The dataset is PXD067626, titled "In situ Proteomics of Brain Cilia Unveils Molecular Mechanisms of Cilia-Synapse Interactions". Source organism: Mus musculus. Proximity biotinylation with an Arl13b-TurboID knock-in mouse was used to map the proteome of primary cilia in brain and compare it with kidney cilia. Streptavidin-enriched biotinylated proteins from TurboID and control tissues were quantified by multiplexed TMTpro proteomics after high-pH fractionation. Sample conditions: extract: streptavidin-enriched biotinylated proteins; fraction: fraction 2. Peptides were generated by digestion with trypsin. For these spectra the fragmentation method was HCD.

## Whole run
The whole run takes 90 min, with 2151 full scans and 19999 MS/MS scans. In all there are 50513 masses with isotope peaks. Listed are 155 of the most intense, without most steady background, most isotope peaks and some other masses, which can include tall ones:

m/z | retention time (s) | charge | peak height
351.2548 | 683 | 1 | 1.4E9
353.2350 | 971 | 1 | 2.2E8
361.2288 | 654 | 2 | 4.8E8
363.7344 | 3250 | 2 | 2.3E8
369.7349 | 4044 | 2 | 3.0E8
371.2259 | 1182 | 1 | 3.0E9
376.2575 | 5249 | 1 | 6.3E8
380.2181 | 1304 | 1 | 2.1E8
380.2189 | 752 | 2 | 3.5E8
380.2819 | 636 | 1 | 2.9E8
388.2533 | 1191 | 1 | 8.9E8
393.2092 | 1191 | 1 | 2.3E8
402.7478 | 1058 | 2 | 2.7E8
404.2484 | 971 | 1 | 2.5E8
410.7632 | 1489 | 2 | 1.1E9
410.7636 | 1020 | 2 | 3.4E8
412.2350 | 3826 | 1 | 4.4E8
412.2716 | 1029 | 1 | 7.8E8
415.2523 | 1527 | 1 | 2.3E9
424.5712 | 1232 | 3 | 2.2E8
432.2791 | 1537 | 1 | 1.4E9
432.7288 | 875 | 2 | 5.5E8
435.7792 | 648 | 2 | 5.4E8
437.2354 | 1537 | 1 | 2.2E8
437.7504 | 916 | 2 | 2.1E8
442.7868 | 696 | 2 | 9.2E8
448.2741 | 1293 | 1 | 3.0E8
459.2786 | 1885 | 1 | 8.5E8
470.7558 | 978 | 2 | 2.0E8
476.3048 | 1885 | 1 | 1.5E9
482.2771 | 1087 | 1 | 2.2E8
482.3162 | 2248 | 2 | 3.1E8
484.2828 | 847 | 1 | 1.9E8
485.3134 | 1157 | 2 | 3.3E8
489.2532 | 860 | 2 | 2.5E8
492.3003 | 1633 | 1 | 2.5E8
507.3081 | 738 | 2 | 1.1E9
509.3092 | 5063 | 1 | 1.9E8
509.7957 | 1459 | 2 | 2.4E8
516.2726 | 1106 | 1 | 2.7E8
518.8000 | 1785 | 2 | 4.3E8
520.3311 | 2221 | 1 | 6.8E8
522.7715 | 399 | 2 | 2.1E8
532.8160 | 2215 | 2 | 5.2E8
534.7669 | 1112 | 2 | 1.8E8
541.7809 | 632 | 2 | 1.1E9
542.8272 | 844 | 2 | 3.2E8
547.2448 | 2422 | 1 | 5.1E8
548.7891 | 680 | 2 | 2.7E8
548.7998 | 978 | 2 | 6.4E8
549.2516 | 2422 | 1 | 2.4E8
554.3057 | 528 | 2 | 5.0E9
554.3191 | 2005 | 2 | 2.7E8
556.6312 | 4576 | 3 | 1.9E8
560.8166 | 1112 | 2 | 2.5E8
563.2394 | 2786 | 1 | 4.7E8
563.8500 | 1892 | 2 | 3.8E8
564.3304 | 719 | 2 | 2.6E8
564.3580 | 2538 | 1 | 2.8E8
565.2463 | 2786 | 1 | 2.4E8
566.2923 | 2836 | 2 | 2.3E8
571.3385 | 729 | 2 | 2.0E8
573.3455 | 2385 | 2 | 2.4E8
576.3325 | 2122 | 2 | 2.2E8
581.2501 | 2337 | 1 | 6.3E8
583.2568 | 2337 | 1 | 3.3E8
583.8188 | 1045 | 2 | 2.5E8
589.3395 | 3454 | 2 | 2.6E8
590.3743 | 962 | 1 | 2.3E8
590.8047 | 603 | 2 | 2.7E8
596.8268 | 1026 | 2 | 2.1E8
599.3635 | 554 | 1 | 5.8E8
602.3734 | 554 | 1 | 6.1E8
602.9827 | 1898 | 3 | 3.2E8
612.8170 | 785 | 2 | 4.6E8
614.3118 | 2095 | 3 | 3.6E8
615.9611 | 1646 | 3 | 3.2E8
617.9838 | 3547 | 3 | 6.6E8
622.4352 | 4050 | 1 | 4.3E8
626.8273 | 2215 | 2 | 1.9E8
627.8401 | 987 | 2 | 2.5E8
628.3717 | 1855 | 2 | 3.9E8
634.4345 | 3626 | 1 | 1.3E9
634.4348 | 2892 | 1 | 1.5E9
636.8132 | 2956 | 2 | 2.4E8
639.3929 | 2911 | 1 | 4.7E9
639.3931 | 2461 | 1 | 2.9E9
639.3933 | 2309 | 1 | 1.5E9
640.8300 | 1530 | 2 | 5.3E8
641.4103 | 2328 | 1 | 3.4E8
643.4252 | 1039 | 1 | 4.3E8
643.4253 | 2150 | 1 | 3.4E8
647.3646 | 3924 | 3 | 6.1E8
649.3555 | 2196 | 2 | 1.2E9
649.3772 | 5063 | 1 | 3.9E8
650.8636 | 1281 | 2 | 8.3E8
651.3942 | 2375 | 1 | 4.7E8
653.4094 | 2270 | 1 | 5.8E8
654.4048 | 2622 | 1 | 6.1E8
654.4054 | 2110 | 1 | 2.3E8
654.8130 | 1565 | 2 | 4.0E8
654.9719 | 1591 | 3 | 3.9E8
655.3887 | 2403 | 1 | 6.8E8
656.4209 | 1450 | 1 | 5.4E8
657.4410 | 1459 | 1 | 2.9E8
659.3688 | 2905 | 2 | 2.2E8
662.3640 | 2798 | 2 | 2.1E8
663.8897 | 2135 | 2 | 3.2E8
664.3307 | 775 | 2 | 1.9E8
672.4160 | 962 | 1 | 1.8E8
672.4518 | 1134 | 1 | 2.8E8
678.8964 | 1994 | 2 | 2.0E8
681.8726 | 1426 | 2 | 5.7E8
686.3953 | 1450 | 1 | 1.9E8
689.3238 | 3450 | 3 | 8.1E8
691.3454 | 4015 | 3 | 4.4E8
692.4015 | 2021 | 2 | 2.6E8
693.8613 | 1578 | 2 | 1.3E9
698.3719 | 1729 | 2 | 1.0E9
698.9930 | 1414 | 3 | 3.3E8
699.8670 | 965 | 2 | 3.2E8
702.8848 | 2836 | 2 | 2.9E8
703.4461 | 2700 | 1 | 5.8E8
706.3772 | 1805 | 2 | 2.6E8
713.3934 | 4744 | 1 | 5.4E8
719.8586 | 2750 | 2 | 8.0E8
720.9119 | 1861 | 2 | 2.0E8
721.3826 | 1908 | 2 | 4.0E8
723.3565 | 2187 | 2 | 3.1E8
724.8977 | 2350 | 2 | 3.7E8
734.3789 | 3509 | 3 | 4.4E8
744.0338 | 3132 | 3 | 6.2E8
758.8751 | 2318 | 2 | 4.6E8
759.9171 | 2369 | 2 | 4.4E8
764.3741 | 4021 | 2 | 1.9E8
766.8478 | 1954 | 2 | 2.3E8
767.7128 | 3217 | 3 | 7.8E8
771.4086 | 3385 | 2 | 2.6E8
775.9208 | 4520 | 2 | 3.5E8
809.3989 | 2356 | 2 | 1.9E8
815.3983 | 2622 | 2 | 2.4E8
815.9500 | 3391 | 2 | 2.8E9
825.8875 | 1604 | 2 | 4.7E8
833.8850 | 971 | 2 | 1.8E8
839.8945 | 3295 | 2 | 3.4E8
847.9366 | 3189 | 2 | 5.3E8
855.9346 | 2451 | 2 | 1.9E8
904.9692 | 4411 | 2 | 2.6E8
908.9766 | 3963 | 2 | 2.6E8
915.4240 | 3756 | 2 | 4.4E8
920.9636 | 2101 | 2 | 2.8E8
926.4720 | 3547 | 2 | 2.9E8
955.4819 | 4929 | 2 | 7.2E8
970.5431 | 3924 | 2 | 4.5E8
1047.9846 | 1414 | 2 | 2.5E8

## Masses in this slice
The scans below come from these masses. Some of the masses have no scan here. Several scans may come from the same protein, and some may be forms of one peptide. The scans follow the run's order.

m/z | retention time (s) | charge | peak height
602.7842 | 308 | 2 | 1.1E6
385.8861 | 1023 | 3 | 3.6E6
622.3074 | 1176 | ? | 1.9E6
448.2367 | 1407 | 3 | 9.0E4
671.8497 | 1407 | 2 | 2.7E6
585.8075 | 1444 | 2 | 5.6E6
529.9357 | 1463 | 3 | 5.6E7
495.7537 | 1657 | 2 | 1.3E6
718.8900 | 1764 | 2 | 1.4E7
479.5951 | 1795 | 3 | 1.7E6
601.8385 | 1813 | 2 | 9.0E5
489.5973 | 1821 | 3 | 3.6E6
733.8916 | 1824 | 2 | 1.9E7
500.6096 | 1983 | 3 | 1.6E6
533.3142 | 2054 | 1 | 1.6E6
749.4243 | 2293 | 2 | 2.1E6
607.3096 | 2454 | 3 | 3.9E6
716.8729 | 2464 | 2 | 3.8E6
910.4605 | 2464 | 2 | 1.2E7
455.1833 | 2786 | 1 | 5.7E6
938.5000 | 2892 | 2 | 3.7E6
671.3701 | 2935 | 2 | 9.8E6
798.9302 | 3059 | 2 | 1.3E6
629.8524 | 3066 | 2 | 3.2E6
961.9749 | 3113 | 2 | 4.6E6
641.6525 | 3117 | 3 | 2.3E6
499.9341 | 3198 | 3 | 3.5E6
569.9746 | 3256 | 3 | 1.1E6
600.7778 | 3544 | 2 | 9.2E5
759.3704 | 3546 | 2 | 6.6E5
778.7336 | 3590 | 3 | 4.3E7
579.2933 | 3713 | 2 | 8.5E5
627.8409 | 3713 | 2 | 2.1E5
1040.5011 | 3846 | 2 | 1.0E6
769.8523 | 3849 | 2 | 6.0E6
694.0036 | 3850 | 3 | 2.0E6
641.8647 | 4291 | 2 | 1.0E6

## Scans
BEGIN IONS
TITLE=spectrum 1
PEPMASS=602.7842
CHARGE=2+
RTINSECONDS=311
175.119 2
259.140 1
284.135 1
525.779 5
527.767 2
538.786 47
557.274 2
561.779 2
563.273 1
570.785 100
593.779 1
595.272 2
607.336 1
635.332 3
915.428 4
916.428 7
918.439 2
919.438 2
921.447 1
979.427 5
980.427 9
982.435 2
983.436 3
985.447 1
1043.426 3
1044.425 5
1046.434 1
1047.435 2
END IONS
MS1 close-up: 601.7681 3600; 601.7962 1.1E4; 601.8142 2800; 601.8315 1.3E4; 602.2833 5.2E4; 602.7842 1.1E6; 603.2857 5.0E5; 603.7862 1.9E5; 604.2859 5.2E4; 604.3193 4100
Candidate: (+304.21)-GSGEM(+15.99)M(+15.99)TR, probable
Peaks accounted for: 175.119 -> y1+; 635.332 -> b4+; 259.140 -> y2-NH3+; 607.336 -> a4+; 570.785 -> p-CH4SO++; 593.779 -> p-H2O++

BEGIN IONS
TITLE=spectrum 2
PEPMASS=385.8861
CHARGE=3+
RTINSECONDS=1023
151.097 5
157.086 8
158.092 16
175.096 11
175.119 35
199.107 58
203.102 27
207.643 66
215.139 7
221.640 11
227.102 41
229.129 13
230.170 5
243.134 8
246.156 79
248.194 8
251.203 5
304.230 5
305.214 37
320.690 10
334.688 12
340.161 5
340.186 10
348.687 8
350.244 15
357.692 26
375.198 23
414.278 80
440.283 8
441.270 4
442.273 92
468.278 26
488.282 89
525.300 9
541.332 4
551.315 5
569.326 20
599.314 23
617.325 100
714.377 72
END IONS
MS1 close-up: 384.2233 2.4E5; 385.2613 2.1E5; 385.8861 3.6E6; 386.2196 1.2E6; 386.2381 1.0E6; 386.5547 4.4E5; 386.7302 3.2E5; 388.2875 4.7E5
Candidate: (+304.21)-HPELEAR, secure
Peaks accounted for: 175.119 -> y1+; 246.156 -> y2+; 375.198 -> y3+; 488.282 -> y4+; 617.325 -> y5+; 714.377 -> y6+; 357.692 -> y6++; 442.273 -> b1+; 221.640 -> b1++; 334.688 -> b3++; 158.092 -> y1-NH3+; 229.129 -> y2-NH3+; 599.314 -> y5-H2O+; 348.687 -> y6-H2O++; 414.278 -> a1+; 199.107 -> int. PE-CO; 215.139 -> int. EL-CO; 227.102 -> int. PE; 243.134 -> int. EL; 340.186 -> int. PEL; 305.214 -> whole tag

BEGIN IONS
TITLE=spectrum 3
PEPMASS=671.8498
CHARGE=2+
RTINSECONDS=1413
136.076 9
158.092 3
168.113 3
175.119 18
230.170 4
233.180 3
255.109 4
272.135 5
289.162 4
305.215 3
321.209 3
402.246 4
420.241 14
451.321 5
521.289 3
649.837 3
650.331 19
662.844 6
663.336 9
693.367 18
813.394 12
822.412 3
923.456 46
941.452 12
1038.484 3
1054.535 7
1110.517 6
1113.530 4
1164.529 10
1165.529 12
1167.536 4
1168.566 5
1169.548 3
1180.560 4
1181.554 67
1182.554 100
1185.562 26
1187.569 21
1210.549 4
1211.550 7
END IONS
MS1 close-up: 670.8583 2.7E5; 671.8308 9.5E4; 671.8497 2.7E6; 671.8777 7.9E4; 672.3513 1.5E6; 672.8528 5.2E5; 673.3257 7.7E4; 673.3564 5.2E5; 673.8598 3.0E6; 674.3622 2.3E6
Candidate: (+304.21)-DTEYQLNR, secure
Peaks accounted for: 175.119 -> y1+; 289.162 -> y2+; 402.246 -> y3+; 693.367 -> y5+; 822.412 -> y6+; 923.456 -> y7+; 420.241 -> b1+; 521.289 -> b2+; 650.331 -> b3+; 813.394 -> b4+; 941.452 -> b5+; 1054.535 -> b6+; 158.092 -> y1-NH3+; 272.135 -> y2-NH3+; 662.844 -> p-H2O++; 663.336 -> p-NH3++; 136.076 -> imm. Y; 305.215 -> whole tag

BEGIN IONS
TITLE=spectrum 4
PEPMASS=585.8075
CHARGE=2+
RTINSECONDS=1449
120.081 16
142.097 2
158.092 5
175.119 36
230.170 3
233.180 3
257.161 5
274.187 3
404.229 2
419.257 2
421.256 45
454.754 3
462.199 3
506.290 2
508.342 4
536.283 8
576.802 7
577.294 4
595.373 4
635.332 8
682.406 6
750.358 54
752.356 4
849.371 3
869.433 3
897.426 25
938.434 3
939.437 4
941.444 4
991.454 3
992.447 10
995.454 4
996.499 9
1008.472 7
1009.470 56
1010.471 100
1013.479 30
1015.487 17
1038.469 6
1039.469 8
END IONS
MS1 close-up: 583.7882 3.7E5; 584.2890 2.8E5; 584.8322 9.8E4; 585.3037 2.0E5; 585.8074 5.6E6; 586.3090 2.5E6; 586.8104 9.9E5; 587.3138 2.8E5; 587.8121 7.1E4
Candidate: (+304.21)-NSEDFVR, secure
Peaks accounted for: 175.119 -> y1+; 274.187 -> y2+; 421.256 -> y3+; 536.283 -> y4+; 752.356 -> y6+; 419.257 -> b1+; 506.290 -> b2+; 635.332 -> b3+; 750.358 -> b4+; 897.426 -> b5+; 996.499 -> b6+; 158.092 -> y1-NH3+; 257.161 -> y2-NH3+; 404.229 -> y3-NH3+; 869.433 -> a5+; 576.802 -> p-H2O++; 577.294 -> p-NH3++; 120.081 -> imm. F

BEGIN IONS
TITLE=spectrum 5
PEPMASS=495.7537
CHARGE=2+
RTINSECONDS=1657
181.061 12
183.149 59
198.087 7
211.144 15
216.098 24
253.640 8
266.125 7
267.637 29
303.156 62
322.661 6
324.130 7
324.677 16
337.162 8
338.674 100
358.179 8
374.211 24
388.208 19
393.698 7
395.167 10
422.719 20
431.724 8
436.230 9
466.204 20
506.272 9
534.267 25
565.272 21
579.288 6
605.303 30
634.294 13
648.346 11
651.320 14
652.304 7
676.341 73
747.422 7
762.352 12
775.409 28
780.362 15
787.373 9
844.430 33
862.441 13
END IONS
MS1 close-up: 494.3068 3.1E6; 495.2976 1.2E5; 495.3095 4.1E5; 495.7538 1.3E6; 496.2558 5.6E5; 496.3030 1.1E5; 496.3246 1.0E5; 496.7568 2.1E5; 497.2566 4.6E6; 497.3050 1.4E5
Candidate: no peptide assigned

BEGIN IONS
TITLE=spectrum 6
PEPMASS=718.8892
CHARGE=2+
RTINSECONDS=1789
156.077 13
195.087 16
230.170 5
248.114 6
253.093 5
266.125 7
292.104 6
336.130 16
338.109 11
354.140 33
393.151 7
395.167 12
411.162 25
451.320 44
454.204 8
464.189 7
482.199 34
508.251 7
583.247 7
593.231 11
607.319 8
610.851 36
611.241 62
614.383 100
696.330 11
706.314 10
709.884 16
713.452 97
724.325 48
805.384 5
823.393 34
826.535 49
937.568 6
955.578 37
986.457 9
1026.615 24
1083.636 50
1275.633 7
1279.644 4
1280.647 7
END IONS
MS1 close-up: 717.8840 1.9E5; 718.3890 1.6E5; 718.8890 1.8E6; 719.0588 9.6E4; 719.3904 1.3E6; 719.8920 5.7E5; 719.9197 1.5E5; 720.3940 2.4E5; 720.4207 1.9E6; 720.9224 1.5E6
Candidate: TDHGAEIVYK(+304.21), secure
Peaks accounted for: 451.320 -> y1+; 614.383 -> y2+; 713.452 -> y3+; 826.535 -> y4+; 955.578 -> y5+; 1026.615 -> y6+; 1083.636 -> y7+; 610.851 -> y8++; 354.140 -> b3+; 411.162 -> b4+; 482.199 -> b5+; 611.241 -> b6+; 724.325 -> b7+; 823.393 -> b8+; 986.457 -> b9+; 937.568 -> y5-H2O+; 336.130 -> b3-H2O+; 393.151 -> b4-H2O+; 464.189 -> b5-H2O+; 593.231 -> b6-H2O+; 706.314 -> b7-H2O+; 805.384 -> b8-H2O+; 454.204 -> a5+; 583.247 -> a6+; 696.330 -> a7+; 709.884 -> p-H2O++; 195.087 -> int. HG; 253.093 -> int. DH; 266.125 -> int. HGA; 395.167 -> int. HGAE

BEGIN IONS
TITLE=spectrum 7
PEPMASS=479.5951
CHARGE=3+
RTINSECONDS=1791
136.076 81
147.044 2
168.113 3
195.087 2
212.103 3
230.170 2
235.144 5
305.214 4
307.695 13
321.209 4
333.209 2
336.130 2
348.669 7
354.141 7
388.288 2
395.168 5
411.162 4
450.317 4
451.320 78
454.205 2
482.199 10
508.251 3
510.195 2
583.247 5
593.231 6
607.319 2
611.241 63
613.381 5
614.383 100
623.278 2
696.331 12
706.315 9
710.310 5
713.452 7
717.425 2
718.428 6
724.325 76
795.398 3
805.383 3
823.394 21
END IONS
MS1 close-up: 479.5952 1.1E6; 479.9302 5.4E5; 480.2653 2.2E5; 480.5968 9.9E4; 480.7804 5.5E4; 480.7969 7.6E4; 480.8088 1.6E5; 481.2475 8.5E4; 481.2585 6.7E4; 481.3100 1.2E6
Same neutral mass as scan 6, at another charge and at about the same time. Shared peaks include that scan's b4+, b5+, b6+, b7+, b8+, y1+, y2+ and y3+.
Candidate: TDHGAEIVYK(+304.21), secure
Peaks accounted for: 451.320 -> y1+; 614.383 -> y2+; 307.695 -> y2++; 713.452 -> y3+; 354.141 -> b3+; 411.162 -> b4+; 482.199 -> b5+; 611.241 -> b6+; 724.325 -> b7+; 823.394 -> b8+; 336.130 -> b3-H2O+; 593.231 -> b6-H2O+; 706.315 -> b7-H2O+; 805.383 -> b8-H2O+; 454.205 -> a5+; 583.247 -> a6+; 696.331 -> a7+; 795.398 -> a8+; 195.087 -> int. HG; 395.168 -> int. HGAE; 136.076 -> imm. Y; 305.214 -> whole tag

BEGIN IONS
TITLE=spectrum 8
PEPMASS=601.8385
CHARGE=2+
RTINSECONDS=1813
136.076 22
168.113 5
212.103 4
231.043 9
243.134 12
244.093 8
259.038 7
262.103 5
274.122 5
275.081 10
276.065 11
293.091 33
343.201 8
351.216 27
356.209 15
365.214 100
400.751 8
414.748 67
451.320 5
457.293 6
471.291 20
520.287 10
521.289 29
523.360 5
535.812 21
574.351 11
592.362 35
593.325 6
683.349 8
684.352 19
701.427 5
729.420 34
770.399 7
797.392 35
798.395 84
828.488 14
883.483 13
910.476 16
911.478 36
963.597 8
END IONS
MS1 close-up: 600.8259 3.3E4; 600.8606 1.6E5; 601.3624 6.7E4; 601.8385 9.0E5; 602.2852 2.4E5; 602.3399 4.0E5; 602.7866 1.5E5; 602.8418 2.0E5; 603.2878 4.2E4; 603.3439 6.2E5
Candidate: (+304.21)-VSTHVIEN, probable
Peaks accounted for: 262.103 -> y2+; 592.362 -> b3+; 729.420 -> b4+; 365.214 -> b4++; 828.488 -> b5+; 414.748 -> b5++; 471.291 -> b6++; 535.812 -> b7++; 244.093 -> y2-H2O+; 574.351 -> b3-H2O+; 356.209 -> b4-H2O++; 701.427 -> a4+; 593.325 -> p-NH3++; 243.134 -> int. IE

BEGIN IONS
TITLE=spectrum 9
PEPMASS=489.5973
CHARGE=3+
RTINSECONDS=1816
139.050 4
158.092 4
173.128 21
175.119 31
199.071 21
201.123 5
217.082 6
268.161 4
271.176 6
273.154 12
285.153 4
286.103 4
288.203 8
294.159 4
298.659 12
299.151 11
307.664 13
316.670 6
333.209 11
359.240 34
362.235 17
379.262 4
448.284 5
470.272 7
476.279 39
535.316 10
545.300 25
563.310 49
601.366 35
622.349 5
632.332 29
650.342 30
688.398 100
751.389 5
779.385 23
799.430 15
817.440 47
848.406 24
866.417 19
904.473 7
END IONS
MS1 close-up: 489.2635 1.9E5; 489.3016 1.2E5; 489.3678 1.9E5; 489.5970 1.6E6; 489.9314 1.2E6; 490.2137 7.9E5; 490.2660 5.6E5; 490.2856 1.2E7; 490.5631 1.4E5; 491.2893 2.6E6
Candidate: (+304.21)-GNSSESIEAIR, secure
Peaks accounted for: 175.119 -> y1+; 288.203 -> y2+; 359.240 -> y3+; 601.366 -> y5+; 688.398 -> y6+; 817.440 -> y7+; 904.473 -> y8+; 362.235 -> b1+; 476.279 -> b2+; 563.310 -> b3+; 650.342 -> b4+; 779.385 -> b5+; 866.417 -> b6+; 158.092 -> y1-NH3+; 271.176 -> y2-NH3+; 470.272 -> y4-H2O+; 799.430 -> y7-H2O+; 545.300 -> b3-H2O+; 632.332 -> b4-H2O+; 848.406 -> b6-H2O+; 448.284 -> a2+; 535.316 -> a3+; 622.349 -> a4+; 751.389 -> a5+; 173.128 -> int. SI-CO; 199.071 -> int. SE-H2O; 201.123 -> int. SI; 217.082 -> int. SE

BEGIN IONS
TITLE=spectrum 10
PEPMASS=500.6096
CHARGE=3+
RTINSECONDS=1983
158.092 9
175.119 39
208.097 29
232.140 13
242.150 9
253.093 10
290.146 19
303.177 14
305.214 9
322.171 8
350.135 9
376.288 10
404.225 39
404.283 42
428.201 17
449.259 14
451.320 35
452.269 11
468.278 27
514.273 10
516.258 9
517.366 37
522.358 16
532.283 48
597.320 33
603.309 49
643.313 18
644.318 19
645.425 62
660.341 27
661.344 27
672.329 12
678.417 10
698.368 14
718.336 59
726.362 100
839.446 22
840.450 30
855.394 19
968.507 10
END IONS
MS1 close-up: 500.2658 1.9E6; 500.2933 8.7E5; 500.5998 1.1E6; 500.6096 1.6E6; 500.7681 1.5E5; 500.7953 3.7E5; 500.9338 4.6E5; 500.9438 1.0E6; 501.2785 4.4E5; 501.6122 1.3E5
Candidate: (+304.21)-VIQHN(+0.98)ALEDR, secure
Peaks accounted for: 175.119 -> y1+; 290.146 -> y2+; 603.309 -> y5+; 718.336 -> y6+; 855.394 -> y7+; 428.201 -> y7++; 404.283 -> b1+; 517.366 -> b2+; 645.425 -> b3+; 449.259 -> b5++; 158.092 -> y1-NH3+; 376.288 -> a1+; 242.150 -> int. IQ; 253.093 -> int. HN(+0.98); 305.214 -> whole tag

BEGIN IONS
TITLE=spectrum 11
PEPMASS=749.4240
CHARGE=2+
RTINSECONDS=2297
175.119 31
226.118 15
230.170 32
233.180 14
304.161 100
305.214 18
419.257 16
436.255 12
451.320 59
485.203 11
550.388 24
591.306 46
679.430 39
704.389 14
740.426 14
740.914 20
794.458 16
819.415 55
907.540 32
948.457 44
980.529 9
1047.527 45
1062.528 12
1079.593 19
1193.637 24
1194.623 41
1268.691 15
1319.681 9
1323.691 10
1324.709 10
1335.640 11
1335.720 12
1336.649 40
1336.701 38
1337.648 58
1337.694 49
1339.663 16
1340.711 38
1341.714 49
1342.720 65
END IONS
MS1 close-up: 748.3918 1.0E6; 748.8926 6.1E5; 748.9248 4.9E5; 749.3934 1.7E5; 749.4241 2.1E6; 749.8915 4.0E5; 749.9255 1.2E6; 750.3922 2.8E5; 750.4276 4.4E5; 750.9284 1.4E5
Candidate: (+304.21)-NGDLDEVK(+304.21), secure
Peaks accounted for: 451.320 -> y1+; 550.388 -> y2+; 679.430 -> y3+; 794.458 -> y4+; 907.540 -> y5+; 1079.593 -> y7+; 419.257 -> b1+; 591.306 -> b3+; 704.389 -> b4+; 819.415 -> b5+; 948.457 -> b6+; 1047.527 -> b7+; 740.914 -> p-NH3++; 305.214 -> whole tag

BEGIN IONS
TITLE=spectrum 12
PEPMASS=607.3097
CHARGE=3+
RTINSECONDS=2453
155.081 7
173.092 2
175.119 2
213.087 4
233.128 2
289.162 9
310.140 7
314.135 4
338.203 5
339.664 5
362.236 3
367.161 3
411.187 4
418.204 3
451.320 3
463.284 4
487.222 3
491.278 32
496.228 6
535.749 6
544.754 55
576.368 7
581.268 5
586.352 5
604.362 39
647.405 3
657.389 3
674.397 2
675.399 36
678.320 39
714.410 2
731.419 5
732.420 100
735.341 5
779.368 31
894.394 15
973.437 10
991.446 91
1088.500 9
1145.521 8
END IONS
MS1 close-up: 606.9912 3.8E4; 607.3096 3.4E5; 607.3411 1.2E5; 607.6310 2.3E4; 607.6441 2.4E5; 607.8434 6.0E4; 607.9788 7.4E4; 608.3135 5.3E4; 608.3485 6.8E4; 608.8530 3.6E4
Candidate: (+304.21)-GEIAGPPDTPYEGGR, secure
Peaks accounted for: 175.119 -> y1+; 289.162 -> y3+; 418.204 -> y4+; 581.268 -> y5+; 678.320 -> y6+; 339.664 -> y6++; 779.368 -> y7+; 894.394 -> y8+; 991.446 -> y9+; 496.228 -> y9++; 1088.500 -> y10+; 544.754 -> y10++; 1145.521 -> y11+; 362.236 -> b1+; 491.278 -> b2+; 604.362 -> b3+; 675.399 -> b4+; 732.420 -> b5+; 973.437 -> y9-H2O+; 487.222 -> y9-H2O++; 535.749 -> y10-H2O++; 586.352 -> b3-H2O+; 657.389 -> b4-H2O+; 714.410 -> b5-H2O+; 463.284 -> a2+; 576.368 -> a3+; 647.405 -> a4+; 155.081 -> int. GP; 213.087 -> int. PD; 310.140 -> int. PPD; 314.135 -> int. PDT; 367.161 -> int. GPPD; 411.187 -> int. PPDT

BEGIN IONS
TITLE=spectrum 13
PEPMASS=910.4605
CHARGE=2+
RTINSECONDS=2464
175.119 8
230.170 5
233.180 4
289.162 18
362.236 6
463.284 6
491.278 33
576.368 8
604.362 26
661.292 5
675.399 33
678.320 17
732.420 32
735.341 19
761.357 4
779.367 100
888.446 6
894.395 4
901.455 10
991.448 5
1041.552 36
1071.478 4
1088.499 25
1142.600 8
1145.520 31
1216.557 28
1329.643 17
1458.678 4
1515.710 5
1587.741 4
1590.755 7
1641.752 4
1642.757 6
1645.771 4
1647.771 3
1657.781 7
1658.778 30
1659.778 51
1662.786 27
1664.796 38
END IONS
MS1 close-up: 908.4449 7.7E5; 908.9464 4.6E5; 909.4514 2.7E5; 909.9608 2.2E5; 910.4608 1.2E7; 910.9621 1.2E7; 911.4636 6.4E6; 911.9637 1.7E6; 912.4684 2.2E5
The same neutral mass as scan 12, in a different charge state and at about the same time. The peaks in common include that scan's y1+, y3+, y6+, y7+, y8+, y9+, y10+ and y11+.
Candidate: (+304.21)-GEIAGPPDTPYEGGR, secure
Peaks accounted for: 175.119 -> y1+; 289.162 -> y3+; 678.320 -> y6+; 779.367 -> y7+; 894.395 -> y8+; 991.448 -> y9+; 1088.499 -> y10+; 1145.520 -> y11+; 1216.557 -> y12+; 1329.643 -> y13+; 1458.678 -> y14+; 362.236 -> b1+; 491.278 -> b2+; 604.362 -> b3+; 675.399 -> b4+; 732.420 -> b5+; 1041.552 -> b8+; 1142.600 -> b9+; 661.292 -> y6-NH3+; 761.357 -> y7-H2O+; 1071.478 -> y10-NH3+; 463.284 -> a2+; 576.368 -> a3+; 901.455 -> p-H2O++

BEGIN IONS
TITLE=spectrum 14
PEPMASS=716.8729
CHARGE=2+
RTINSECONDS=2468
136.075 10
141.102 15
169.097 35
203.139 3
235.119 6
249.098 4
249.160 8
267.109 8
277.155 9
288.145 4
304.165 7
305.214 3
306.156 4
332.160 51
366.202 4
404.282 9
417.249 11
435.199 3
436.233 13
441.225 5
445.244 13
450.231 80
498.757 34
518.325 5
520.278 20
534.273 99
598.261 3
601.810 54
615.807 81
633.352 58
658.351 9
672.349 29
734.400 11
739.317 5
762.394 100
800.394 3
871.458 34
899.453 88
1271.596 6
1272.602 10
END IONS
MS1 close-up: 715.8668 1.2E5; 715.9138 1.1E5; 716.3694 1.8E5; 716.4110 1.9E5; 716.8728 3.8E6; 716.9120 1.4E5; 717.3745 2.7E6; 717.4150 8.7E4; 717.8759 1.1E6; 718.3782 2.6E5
Candidate: (+304.21)-VNDEHPAYLA, secure
Peaks accounted for: 203.139 -> y2+; 366.202 -> y3+; 800.394 -> y7+; 404.282 -> b1+; 518.325 -> b2+; 633.352 -> b3+; 762.394 -> b4+; 899.453 -> b5+; 450.231 -> b5++; 498.757 -> b6++; 534.273 -> b7++; 615.807 -> b8++; 672.349 -> b9++; 441.225 -> b5-H2O++; 734.400 -> a4+; 871.458 -> a5+; 141.102 -> int. PA-CO; 169.097 -> int. PA; 235.119 -> int. HP; 249.098 -> int. EH-H2O; 249.160 -> int. YL-CO; 267.109 -> int. EH; 277.155 -> int. YL; 306.156 -> int. HPA; 332.160 -> int. PAY; 435.199 -> int. EHPA; 445.244 -> int. PAYL; 136.075 -> imm. Y; 305.214 -> whole tag

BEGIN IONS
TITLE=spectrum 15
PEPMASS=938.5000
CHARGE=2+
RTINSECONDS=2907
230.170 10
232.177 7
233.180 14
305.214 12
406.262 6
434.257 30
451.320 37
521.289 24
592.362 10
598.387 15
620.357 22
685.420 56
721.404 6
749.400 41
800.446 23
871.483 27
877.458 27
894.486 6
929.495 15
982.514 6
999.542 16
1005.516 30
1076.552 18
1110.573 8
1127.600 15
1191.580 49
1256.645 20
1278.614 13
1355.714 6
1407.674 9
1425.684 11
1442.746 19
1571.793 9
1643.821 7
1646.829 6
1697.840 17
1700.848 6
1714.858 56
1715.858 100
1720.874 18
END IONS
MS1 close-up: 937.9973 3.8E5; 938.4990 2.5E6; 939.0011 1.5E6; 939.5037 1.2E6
Candidate: (+304.21)-ESVEQQADSFK(+304.21), secure
Peaks accounted for: 451.320 -> y1+; 598.387 -> y2+; 685.420 -> y3+; 800.446 -> y4+; 871.483 -> y5+; 999.542 -> y6+; 1127.600 -> y7+; 1256.645 -> y8+; 1355.714 -> y9+; 1442.746 -> y10+; 434.257 -> b1+; 521.289 -> b2+; 620.357 -> b3+; 749.400 -> b4+; 877.458 -> b5+; 1005.516 -> b6+; 1076.552 -> b7+; 1191.580 -> b8+; 1278.614 -> b9+; 1425.684 -> b10+; 982.514 -> y6-NH3+; 1110.573 -> y7-NH3+; 1407.674 -> b10-H2O+; 406.262 -> a1+; 592.362 -> a3+; 721.404 -> a4+; 929.495 -> p-H2O++; 305.214 -> whole tag

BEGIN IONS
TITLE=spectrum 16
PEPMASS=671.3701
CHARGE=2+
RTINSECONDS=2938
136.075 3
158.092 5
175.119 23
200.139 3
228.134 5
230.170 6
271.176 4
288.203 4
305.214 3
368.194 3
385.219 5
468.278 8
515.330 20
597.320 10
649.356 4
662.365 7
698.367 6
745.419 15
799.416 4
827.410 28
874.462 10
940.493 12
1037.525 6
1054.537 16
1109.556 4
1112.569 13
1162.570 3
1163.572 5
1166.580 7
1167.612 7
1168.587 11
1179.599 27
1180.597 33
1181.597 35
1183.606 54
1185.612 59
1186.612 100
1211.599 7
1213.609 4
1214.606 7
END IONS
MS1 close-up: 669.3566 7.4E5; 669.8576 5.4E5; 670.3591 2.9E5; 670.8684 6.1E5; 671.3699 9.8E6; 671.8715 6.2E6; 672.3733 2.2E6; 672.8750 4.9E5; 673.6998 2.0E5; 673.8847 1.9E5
Candidate: (+304.21)-YETELNLR, secure
Peaks accounted for: 175.119 -> y1+; 288.203 -> y2+; 515.330 -> y4+; 745.419 -> y6+; 874.462 -> y7+; 468.278 -> b1+; 597.320 -> b2+; 698.367 -> b3+; 827.410 -> b4+; 940.493 -> b5+; 1054.537 -> b6+; 1167.612 -> b7+; 158.092 -> y1-NH3+; 271.176 -> y2-NH3+; 385.219 -> y3-NH3+; 799.416 -> a4+; 662.365 -> p-H2O++; 136.075 -> imm. Y; 305.214 -> whole tag

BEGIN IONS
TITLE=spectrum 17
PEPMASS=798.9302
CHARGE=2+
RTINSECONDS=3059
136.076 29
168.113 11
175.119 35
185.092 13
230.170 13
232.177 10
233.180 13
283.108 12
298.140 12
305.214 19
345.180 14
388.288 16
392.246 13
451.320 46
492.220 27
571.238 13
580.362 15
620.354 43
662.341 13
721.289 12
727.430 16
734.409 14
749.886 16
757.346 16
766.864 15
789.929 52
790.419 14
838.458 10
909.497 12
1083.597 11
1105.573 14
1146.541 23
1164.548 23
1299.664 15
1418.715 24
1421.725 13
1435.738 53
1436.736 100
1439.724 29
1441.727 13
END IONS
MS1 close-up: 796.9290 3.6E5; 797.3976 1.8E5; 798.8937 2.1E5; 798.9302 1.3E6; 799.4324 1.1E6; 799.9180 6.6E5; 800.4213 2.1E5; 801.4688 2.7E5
Candidate: ELDRNELFEK(+304.21), secure
Peaks accounted for: 451.320 -> y1+; 580.362 -> y2+; 727.430 -> y3+; 1083.597 -> y6+; 620.354 -> y7++; 734.409 -> y9++; 757.346 -> b6+; 1146.541 -> b9+; 789.929 -> p-H2O++; 790.419 -> p-NH3++; 305.214 -> whole tag

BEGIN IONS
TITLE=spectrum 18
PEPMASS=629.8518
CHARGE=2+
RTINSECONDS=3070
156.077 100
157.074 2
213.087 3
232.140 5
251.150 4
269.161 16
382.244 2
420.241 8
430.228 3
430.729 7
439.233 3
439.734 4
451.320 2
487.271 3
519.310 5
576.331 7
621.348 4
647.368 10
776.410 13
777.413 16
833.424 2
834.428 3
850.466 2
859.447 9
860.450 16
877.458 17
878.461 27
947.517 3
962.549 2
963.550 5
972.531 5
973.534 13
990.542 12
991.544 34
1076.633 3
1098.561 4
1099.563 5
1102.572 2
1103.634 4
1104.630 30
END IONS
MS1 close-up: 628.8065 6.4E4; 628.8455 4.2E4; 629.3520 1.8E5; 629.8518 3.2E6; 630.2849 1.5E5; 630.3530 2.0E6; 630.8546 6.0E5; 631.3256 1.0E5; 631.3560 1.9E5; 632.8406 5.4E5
Candidate: (+304.21)-DVGAETLLH, secure
Peaks accounted for: 156.077 -> y1+; 269.161 -> y2+; 382.244 -> y3+; 420.241 -> b1+; 519.310 -> b2+; 576.331 -> b3+; 647.368 -> b4+; 776.410 -> b5+; 877.458 -> b6+; 990.542 -> b7+; 1103.634 -> b8+; 251.150 -> y2-H2O+; 859.447 -> b6-H2O+; 972.531 -> b7-H2O+; 962.549 -> a7+

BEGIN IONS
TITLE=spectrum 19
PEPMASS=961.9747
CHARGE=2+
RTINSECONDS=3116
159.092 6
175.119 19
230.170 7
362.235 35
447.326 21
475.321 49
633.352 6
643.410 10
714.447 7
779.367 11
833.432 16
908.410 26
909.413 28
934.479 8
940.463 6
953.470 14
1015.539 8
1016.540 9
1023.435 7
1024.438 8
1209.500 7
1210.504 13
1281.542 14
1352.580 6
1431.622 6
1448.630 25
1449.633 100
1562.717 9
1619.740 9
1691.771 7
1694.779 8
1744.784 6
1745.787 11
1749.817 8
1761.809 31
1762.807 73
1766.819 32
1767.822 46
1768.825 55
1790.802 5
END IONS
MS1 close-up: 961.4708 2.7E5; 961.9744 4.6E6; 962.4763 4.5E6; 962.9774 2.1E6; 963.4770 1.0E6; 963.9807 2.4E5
Candidate: (+304.21)-GLPAAGEDETSWTER, secure
Peaks accounted for: 175.119 -> y1+; 779.367 -> y6+; 908.410 -> y7+; 1023.435 -> y8+; 1209.500 -> y10+; 1448.630 -> y13+; 362.235 -> b1+; 475.321 -> b2+; 643.410 -> b4+; 714.447 -> b5+; 1015.539 -> b8+; 447.326 -> a2+; 159.092 -> imm. W; 909.413 -> y7+ M+1; 1016.540 -> b8+ M+1; 1024.438 -> y8+ M+1

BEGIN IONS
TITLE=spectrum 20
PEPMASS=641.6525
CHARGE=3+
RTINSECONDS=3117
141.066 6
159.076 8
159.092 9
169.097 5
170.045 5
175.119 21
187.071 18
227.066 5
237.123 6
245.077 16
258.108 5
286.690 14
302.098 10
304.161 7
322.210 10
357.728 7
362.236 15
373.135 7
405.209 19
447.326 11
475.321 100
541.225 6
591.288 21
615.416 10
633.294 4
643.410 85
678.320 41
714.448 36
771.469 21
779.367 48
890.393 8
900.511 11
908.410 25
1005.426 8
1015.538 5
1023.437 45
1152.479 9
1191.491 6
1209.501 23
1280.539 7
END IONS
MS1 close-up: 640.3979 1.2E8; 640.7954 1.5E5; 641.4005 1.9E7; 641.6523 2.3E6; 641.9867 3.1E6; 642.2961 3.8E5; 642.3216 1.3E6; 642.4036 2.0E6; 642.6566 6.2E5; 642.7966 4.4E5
Same neutral mass as scan 19, at another charge and at about the same time. Shared peaks include scan 19's b4+, b5+, b8+, y1+, y6+, y7+, y8+ and y10+.
Candidate: (+304.21)-GLPAAGEDETSWTER, secure
Peaks accounted for: 175.119 -> y1+; 304.161 -> y2+; 405.209 -> y3+; 591.288 -> y4+; 678.320 -> y5+; 779.367 -> y6+; 908.410 -> y7+; 1023.437 -> y8+; 1152.479 -> y9+; 1209.501 -> y10+; 1280.539 -> y11+; 362.236 -> b1+; 475.321 -> b2+; 643.410 -> b4+; 714.448 -> b5+; 771.469 -> b6+; 900.511 -> b7+; 1015.538 -> b8+; 890.393 -> y7-H2O+; 1005.426 -> y8-H2O+; 1191.491 -> y10-H2O+; 447.326 -> a2+; 615.416 -> a4+; 159.076 -> int. GE-CO; 169.097 -> int. PA; 187.071 -> int. GE; 227.066 -> int. ED-H2O; 245.077 -> int. ED; 258.108 -> int. AGE; 302.098 -> int. GED; 373.135 -> int. AGED; 541.225 -> int. PAAGED; 159.092 -> imm. W

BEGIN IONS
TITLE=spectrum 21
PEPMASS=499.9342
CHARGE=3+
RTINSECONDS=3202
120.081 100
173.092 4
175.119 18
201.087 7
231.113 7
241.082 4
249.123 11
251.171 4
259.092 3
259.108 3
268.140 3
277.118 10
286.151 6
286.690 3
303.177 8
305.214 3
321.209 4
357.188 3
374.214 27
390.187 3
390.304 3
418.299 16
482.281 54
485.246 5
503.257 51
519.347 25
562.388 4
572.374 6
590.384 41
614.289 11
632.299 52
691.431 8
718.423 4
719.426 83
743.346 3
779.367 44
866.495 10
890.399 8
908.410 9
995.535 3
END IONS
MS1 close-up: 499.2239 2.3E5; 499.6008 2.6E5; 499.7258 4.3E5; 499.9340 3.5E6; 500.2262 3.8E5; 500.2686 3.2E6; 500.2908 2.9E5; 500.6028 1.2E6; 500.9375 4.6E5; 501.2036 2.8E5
Candidate: (+304.21)-LTAEFEEAQR, secure
Peaks accounted for: 175.119 -> y1+; 303.177 -> y2+; 374.214 -> y3+; 503.257 -> y4+; 632.299 -> y5+; 779.367 -> y6+; 390.187 -> y6++; 908.410 -> y7+; 418.299 -> b1+; 519.347 -> b2+; 590.384 -> b3+; 719.426 -> b4+; 866.495 -> b5+; 995.535 -> b6+; 286.151 -> y2-NH3+; 357.188 -> y3-NH3+; 485.246 -> y4-H2O+; 614.289 -> y5-H2O+; 890.399 -> y7-H2O+; 572.374 -> b3-H2O+; 390.304 -> a1+; 562.388 -> a3+; 691.431 -> a4+; 173.092 -> int. TA; 201.087 -> int. AE; 241.082 -> int. EE-H2O; 249.123 -> int. EF-CO; 259.092 -> int. EE; 259.108 -> int. EF-H2O; 277.118 -> int. EF; 120.081 -> imm. F; 305.214 -> whole tag

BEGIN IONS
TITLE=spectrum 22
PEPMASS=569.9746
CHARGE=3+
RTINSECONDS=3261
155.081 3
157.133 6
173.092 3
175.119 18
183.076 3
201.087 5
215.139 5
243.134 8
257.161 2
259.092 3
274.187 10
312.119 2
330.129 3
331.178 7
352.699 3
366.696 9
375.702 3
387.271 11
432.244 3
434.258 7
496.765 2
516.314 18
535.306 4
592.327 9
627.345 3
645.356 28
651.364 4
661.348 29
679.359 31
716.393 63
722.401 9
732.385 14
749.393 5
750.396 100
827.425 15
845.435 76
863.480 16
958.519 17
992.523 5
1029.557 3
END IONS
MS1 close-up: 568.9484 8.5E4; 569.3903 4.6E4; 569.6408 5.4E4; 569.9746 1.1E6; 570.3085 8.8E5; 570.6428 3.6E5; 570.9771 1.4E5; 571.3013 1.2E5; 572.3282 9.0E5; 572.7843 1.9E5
Candidate: (+304.21)-ETGSAIEAEELVR, secure
Peaks accounted for: 175.119 -> y1+; 274.187 -> y2+; 387.271 -> y3+; 516.314 -> y4+; 645.356 -> y5+; 716.393 -> y6+; 845.435 -> y7+; 958.519 -> y8+; 1029.557 -> y9+; 434.258 -> b1+; 535.306 -> b2+; 592.327 -> b3+; 679.359 -> b4+; 750.396 -> b5+; 863.480 -> b6+; 992.523 -> b7+; 257.161 -> y2-NH3+; 627.345 -> y5-H2O+; 827.425 -> y7-H2O+; 661.348 -> b4-H2O+; 732.385 -> b5-H2O+; 651.364 -> a4+; 722.401 -> a5+; 173.092 -> int. EA-CO; 183.076 -> int. EA-H2O; 201.087 -> int. EA; 215.139 -> int. IE-CO; 243.134 -> int. IE; 259.092 -> int. EE; 312.119 -> int. EAE-H2O; 330.129 -> int. EAE

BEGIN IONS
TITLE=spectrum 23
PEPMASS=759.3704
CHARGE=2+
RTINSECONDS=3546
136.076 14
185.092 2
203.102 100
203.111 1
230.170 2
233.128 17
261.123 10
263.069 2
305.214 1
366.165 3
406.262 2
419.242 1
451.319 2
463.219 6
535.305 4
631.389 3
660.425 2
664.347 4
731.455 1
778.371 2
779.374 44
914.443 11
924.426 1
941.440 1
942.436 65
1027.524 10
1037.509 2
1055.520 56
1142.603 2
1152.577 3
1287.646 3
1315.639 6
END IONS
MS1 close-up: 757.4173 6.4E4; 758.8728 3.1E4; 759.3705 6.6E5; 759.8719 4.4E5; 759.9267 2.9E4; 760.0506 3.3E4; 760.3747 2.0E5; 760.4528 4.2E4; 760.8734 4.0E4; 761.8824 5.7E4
Candidate: (+304.21)-TEEDYIPYPS, secure
Peaks accounted for: 203.102 -> y2+; 366.165 -> y3+; 463.219 -> y4+; 406.262 -> b1+; 535.305 -> b2+; 664.347 -> b3+; 779.374 -> b4+; 942.436 -> b5+; 1055.520 -> b6+; 1152.577 -> b7+; 1315.639 -> b8+; 185.092 -> y2-H2O+; 924.426 -> b5-H2O+; 1037.509 -> b6-H2O+; 914.443 -> a5+; 1027.524 -> a6+; 1287.646 -> a8+; 233.128 -> int. PY-CO; 261.123 -> int. PY; 136.076 -> imm. Y; 305.214 -> whole tag

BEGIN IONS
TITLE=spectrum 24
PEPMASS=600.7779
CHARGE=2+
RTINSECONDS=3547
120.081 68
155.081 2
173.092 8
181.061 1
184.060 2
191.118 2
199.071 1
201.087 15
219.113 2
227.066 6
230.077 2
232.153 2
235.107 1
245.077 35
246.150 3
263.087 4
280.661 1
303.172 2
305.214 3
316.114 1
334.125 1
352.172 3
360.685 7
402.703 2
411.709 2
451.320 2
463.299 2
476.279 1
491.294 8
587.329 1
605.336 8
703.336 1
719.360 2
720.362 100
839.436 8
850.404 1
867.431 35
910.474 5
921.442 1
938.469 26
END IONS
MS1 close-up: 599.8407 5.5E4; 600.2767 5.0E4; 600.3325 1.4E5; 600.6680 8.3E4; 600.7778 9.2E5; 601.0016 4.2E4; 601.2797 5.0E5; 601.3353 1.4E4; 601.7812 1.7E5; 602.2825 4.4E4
Candidate: (+304.21)-WNDFAED, secure
Peaks accounted for: 263.087 -> y2+; 334.125 -> y3+; 491.294 -> b1+; 605.336 -> b2+; 720.362 -> b3+; 867.431 -> b4+; 938.469 -> b5+; 245.077 -> y2-H2O+; 316.114 -> y3-H2O+; 587.329 -> b2-H2O+; 703.336 -> b3-NH3+; 850.404 -> b4-NH3+; 921.442 -> b5-NH3+; 463.299 -> a1+; 839.436 -> a4+; 910.474 -> a5+; 173.092 -> int. AE-CO; 191.118 -> int. FA-CO; 201.087 -> int. AE; 219.113 -> int. FA; 230.077 -> int. ND; 120.081 -> imm. F; 305.214 -> whole tag

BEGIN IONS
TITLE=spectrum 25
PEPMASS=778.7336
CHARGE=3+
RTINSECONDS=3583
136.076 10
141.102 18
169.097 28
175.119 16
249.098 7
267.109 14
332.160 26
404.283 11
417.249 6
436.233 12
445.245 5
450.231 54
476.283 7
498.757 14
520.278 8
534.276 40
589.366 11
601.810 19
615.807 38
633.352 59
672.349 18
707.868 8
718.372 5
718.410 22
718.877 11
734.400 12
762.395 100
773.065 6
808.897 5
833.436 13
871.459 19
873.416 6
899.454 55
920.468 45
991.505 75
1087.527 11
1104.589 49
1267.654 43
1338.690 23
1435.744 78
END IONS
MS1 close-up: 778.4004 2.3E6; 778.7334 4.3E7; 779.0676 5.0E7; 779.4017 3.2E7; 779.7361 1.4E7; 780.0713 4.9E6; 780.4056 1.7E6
Relative to scan 14, the neutral mass is about 901.45 Da heavier. The peaks in common include that scan's b3+, b4+, b5+, b5++, b6++, b7++, b8++ and b9++. Shifted by that mass: scan 14's y2+ to 1104.589 (y10+ here), y3+ to 1267.654 (y11+ here).
Candidate: (+304.21)-VNDEHPAYLASDEITTVR, secure
Peaks accounted for: 175.119 -> y1+; 476.283 -> y4+; 589.366 -> y5+; 718.410 -> y6+; 833.436 -> y7+; 920.468 -> y8+; 991.505 -> y9+; 1104.589 -> y10+; 1267.654 -> y11+; 1338.690 -> y12+; 1435.744 -> y13+; 718.372 -> y13++; 404.283 -> b1+; 633.352 -> b3+; 762.395 -> b4+; 899.454 -> b5+; 450.231 -> b5++; 498.757 -> b6++; 534.276 -> b7++; 615.807 -> b8++; 672.349 -> b9++; 707.868 -> b10++; 808.897 -> b12++; 873.416 -> b13++; 734.400 -> a4+; 871.459 -> a5+; 773.065 -> p-NH3+++; 141.102 -> int. PA-CO; 169.097 -> int. PA; 249.098 -> int. EH-H2O; 267.109 -> int. EH; 332.160 -> int. PAY; 445.245 -> int. PAYL; 136.076 -> imm. Y

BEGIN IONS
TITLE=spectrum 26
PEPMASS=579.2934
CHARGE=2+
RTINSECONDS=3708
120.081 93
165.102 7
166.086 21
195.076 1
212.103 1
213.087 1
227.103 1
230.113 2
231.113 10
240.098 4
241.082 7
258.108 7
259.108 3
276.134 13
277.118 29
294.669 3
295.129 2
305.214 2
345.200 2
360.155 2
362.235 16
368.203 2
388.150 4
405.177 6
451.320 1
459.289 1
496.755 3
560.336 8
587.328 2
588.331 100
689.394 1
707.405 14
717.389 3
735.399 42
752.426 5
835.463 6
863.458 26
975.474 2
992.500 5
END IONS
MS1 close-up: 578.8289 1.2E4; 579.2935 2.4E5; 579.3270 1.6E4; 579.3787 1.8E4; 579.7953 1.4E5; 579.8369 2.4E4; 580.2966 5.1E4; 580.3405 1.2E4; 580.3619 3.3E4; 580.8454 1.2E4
Candidate: (+304.21)-GPEFQEF, secure
Peaks accounted for: 166.086 -> y1+; 295.129 -> y2+; 362.235 -> b1+; 459.289 -> b2+; 588.331 -> b3+; 735.399 -> b4+; 863.458 -> b5+; 992.500 -> b6+; 277.118 -> y2-H2O+; 405.177 -> y3-H2O+; 717.389 -> b4-H2O+; 975.474 -> b6-NH3+; 560.336 -> a3+; 707.405 -> a4+; 835.463 -> a5+; 227.103 -> int. PE; 230.113 -> int. QE-CO; 240.098 -> int. QE-H2O; 258.108 -> int. QE; 276.134 -> int. FQ; 120.081 -> imm. F; 305.214 -> whole tag

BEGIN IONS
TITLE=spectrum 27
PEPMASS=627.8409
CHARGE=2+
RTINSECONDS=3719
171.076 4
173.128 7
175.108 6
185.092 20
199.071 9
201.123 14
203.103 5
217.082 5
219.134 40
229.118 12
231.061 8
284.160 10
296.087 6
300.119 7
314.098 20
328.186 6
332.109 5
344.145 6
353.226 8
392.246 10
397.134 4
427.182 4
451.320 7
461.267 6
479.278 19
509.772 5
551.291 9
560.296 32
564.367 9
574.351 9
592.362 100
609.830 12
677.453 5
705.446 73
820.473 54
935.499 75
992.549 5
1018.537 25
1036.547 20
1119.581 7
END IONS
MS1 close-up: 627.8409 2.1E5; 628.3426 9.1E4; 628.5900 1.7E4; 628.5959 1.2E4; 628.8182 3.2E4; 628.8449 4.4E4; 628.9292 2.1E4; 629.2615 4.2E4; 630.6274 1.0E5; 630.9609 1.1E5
Candidate: (+304.21)-SSLLDDTTV, secure
Peaks accounted for: 219.134 -> y2+; 392.246 -> b1+; 479.278 -> b2+; 592.362 -> b3+; 705.446 -> b4+; 820.473 -> b5+; 935.499 -> b6+; 1036.547 -> b7+; 201.123 -> y2-H2O+; 461.267 -> b2-H2O+; 574.351 -> b3-H2O+; 1018.537 -> b7-H2O+; 1119.581 -> b8-H2O+; 564.367 -> a3+; 677.453 -> a4+; 175.108 -> int. TT-CO; 185.092 -> int. TT-H2O; 199.071 -> int. DT-H2O; 203.103 -> int. TT; 217.082 -> int. DT; 229.118 -> int. LD; 231.061 -> int. DD; 314.098 -> int. DDT-H2O; 332.109 -> int. DDT; 344.145 -> int. LDD

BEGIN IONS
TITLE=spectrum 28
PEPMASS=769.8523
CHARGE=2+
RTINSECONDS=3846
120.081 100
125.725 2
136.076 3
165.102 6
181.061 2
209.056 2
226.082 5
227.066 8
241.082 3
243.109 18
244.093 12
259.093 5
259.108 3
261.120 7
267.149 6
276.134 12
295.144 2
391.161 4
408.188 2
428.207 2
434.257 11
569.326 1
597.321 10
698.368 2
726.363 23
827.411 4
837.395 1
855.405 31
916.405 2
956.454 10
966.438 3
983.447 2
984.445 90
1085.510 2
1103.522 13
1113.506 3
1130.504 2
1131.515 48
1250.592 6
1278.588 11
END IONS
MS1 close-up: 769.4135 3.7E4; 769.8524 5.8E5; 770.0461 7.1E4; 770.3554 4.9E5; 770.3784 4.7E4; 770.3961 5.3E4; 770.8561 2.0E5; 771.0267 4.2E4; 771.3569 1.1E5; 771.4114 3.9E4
Candidate: (+304.21)-EYEEEFFQN, secure
Peaks accounted for: 261.120 -> y2+; 408.188 -> y3+; 434.257 -> b1+; 597.321 -> b2+; 726.363 -> b3+; 855.405 -> b4+; 984.445 -> b5+; 1131.515 -> b6+; 1278.588 -> b7+; 243.109 -> y2-H2O+; 244.093 -> y2-NH3+; 391.161 -> y3-NH3+; 837.395 -> b4-H2O+; 966.438 -> b5-H2O+; 1113.506 -> b6-H2O+; 569.326 -> a2+; 698.368 -> a3+; 827.411 -> a4+; 956.454 -> a5+; 1103.522 -> a6+; 1250.592 -> a7+; 241.082 -> int. EE-H2O; 259.093 -> int. EE; 267.149 -> int. FF-CO; 276.134 -> int. FQ; 295.144 -> int. FF; 120.081 -> imm. F; 136.076 -> imm. Y

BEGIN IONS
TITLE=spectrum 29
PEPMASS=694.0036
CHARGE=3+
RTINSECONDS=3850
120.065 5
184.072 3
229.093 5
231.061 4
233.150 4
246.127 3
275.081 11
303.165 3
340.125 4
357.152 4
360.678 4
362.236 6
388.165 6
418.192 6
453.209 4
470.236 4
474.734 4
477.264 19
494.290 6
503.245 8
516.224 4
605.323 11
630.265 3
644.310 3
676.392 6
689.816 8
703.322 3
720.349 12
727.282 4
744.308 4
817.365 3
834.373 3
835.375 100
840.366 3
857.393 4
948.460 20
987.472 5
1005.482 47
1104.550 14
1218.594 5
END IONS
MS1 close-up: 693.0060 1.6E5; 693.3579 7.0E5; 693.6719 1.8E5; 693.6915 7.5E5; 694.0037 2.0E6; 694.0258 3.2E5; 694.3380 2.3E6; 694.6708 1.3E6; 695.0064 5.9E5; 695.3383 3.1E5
Candidate: (+304.21)-GDQDDLGVNC(+57.02)LQNNLT, secure
Peaks accounted for: 120.065 -> y1+; 233.150 -> y2+; 362.236 -> b1+; 477.264 -> b2+; 605.323 -> b3+; 720.349 -> b4+; 835.375 -> b5+; 948.460 -> b6+; 1005.482 -> b7+; 1104.550 -> b8+; 1218.594 -> b9+; 703.322 -> b4-NH3+; 817.365 -> b5-H2O+; 987.472 -> b7-H2O+; 229.093 -> int. NN; 231.061 -> int. DD; 275.081 -> int. NC(+57.02); 357.152 -> int. QNN; 388.165 -> int. NC(+57.02)L; 470.236 -> int. LQNN; 516.224 -> int. NC(+57.02)LQ

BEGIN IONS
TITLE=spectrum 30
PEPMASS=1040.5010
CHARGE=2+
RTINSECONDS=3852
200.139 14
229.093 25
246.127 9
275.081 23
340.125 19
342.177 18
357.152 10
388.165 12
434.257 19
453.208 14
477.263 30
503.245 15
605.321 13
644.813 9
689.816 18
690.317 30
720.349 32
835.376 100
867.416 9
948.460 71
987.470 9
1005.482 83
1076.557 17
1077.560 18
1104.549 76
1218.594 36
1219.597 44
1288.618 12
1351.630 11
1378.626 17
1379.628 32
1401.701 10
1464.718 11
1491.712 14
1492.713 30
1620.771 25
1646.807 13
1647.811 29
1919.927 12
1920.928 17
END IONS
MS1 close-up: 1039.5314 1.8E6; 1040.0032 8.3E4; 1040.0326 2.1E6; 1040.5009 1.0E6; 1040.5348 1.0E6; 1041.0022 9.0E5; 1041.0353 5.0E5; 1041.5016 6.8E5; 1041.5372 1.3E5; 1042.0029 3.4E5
Same neutral mass as scan 29, in a different charge state and at about the same time. The peaks in common include scan 29's b2+, b3+, b4+, b5+, b6+, b7+, b8+ and b9+.
Candidate: (+304.21)-GDQDDLGVNC(+57.02)LQNNLT, secure
Peaks accounted for: 477.263 -> b2+; 605.321 -> b3+; 720.349 -> b4+; 835.376 -> b5+; 948.460 -> b6+; 1005.482 -> b7+; 1104.549 -> b8+; 1218.594 -> b9+; 1378.626 -> b10+; 1491.712 -> b11+; 987.470 -> b7-H2O+; 1076.557 -> a8+; 229.093 -> int. NN; 275.081 -> int. NC(+57.02); 342.177 -> int. NNL; 357.152 -> int. QNN; 388.165 -> int. NC(+57.02)L; 1077.560 -> a8+ M+1; 1219.597 -> b9+ M+1

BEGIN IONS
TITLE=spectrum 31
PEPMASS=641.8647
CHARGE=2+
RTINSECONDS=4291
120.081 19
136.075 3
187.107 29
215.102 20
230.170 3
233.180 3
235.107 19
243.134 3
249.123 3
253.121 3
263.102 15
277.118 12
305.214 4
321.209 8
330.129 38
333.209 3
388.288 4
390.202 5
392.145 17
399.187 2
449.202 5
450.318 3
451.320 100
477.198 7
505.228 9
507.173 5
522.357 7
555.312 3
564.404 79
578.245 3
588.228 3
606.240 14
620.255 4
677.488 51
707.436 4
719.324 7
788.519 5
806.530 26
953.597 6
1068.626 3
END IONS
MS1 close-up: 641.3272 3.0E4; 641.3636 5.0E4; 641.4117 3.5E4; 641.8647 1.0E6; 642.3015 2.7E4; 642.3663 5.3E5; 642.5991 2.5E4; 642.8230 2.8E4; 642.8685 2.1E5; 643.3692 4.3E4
Candidate: DVDFELIK(+304.21), secure
Peaks accounted for: 451.320 -> y1+; 564.404 -> y2+; 677.488 -> y3+; 806.530 -> y4+; 953.597 -> y5+; 1068.626 -> y6+; 215.102 -> b2+; 330.129 -> b3+; 477.198 -> b4+; 606.240 -> b5+; 719.324 -> b6+; 788.519 -> y4-H2O+; 588.228 -> b5-H2O+; 187.107 -> a2+; 449.202 -> a4+; 578.245 -> a5+; 235.107 -> int. DF-CO; 243.134 -> int. EL; 249.123 -> int. FE-CO; 263.102 -> int. DF; 277.118 -> int. FE; 390.202 -> int. FEL; 392.145 -> int. DFE; 505.228 -> int. DFEL; 120.081 -> imm. F; 305.214 -> whole tag

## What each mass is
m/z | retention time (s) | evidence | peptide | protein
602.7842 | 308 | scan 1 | (+304.21)-GSGEM(+15.99)M(+15.99)TR | Opa1
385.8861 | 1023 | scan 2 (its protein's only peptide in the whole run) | (+304.21)-HPELEAR | Tp53rkb (rests on one peptide)
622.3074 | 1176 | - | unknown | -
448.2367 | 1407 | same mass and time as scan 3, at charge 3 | (+304.21)-DTEYQLNR | Tbck
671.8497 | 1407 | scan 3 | (+304.21)-DTEYQLNR | Tbck
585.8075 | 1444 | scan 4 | (+304.21)-NSEDFVR | Tbck
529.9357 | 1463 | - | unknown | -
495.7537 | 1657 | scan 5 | unknown | -
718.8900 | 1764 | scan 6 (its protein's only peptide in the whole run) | TDHGAEIVYK(+304.21) | Mapt (rests on one peptide)
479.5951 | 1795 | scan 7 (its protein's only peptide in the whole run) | TDHGAEIVYK(+304.21) | Mapt (rests on one peptide)
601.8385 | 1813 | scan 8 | (+304.21)-VSTHVIEN | Opa1
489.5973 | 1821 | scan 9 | (+304.21)-GNSSESIEAIR | Opa1
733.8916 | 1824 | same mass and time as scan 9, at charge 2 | (+304.21)-GNSSESIEAIR | Opa1
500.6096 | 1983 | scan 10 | (+304.21)-VIQHN(+0.98)ALEDR | Opa1
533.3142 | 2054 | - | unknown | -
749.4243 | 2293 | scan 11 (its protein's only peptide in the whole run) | (+304.21)-NGDLDEVK(+304.21) | Mtpn (rests on one peptide)
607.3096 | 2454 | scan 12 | (+304.21)-GEIAGPPDTPYEGGR | Ube2k
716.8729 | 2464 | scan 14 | (+304.21)-VNDEHPAYLA | Opa1
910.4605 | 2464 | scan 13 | (+304.21)-GEIAGPPDTPYEGGR | Ube2k
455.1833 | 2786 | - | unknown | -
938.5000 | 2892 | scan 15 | (+304.21)-ESVEQQADSFK(+304.21) | Opa1
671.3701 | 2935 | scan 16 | (+304.21)-YETELNLR | KRT14 of Homo sapiens (or a close relative), a contaminant
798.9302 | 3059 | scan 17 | ELDRNELFEK(+304.21) | Opa1
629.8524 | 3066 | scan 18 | (+304.21)-DVGAETLLH | Cndp2
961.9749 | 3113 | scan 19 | (+304.21)-GLPAAGEDETSWTER | Cspg5
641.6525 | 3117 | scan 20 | (+304.21)-GLPAAGEDETSWTER | Cspg5
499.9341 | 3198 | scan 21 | (+304.21)-LTAEFEEAQR | Rrbp1
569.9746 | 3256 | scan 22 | (+304.21)-ETGSAIEAEELVR | Cspg5
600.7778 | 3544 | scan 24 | (+304.21)-WNDFAED | Opa1
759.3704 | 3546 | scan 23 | (+304.21)-TEEDYIPYPS | Rap1gap
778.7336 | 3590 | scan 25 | (+304.21)-VNDEHPAYLASDEITTVR | Opa1
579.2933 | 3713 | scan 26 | (+304.21)-GPEFQEF | Rap1gap
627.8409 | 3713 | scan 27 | (+304.21)-SSLLDDTTV | Tbck
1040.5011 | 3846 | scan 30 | (+304.21)-GDQDDLGVNC(+57.02)LQNNLT | Cspg5
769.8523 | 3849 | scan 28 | (+304.21)-EYEEEFFQN | Opa1
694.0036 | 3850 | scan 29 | (+304.21)-GDQDDLGVNC(+57.02)LQNNLT | Cspg5
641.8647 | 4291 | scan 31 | DVDFELIK(+304.21) | Cct5

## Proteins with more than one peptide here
- Scans 1, 8, 9, 10, 14, 15, 17, 24, 25 and 28: 10 peptides of Dynamin-like GTPase OPA1, mitochondrial (Opa1, P58281). These scans cover residues 317-324, 506-525, 558-568, 587-596, 628-635, 714-720, 724-733 and 801-818 of its 960 residues.
- Scans 3, 4 and 27: 3 peptides of TBC domain-containing protein kinase-like protein (Tbck, Q8BM85). These scans cover residues 373-381, 434-441 and 801-807 of its 893 residues.
- Scans 19, 20, 22, 29 and 30: 3 peptides of Chondroitin sulfate proteoglycan 5 (Cspg5, Q71M36). These scans cover residues 35-47, 64-78 and 551-566 of its 566 residues.
- Scans 23 and 26: 2 peptides of Rap1 GTPase-activating protein 1 (Rap1gap, A2ALS5). These scans cover residues 23-32 and 358-364 of its 663 residues.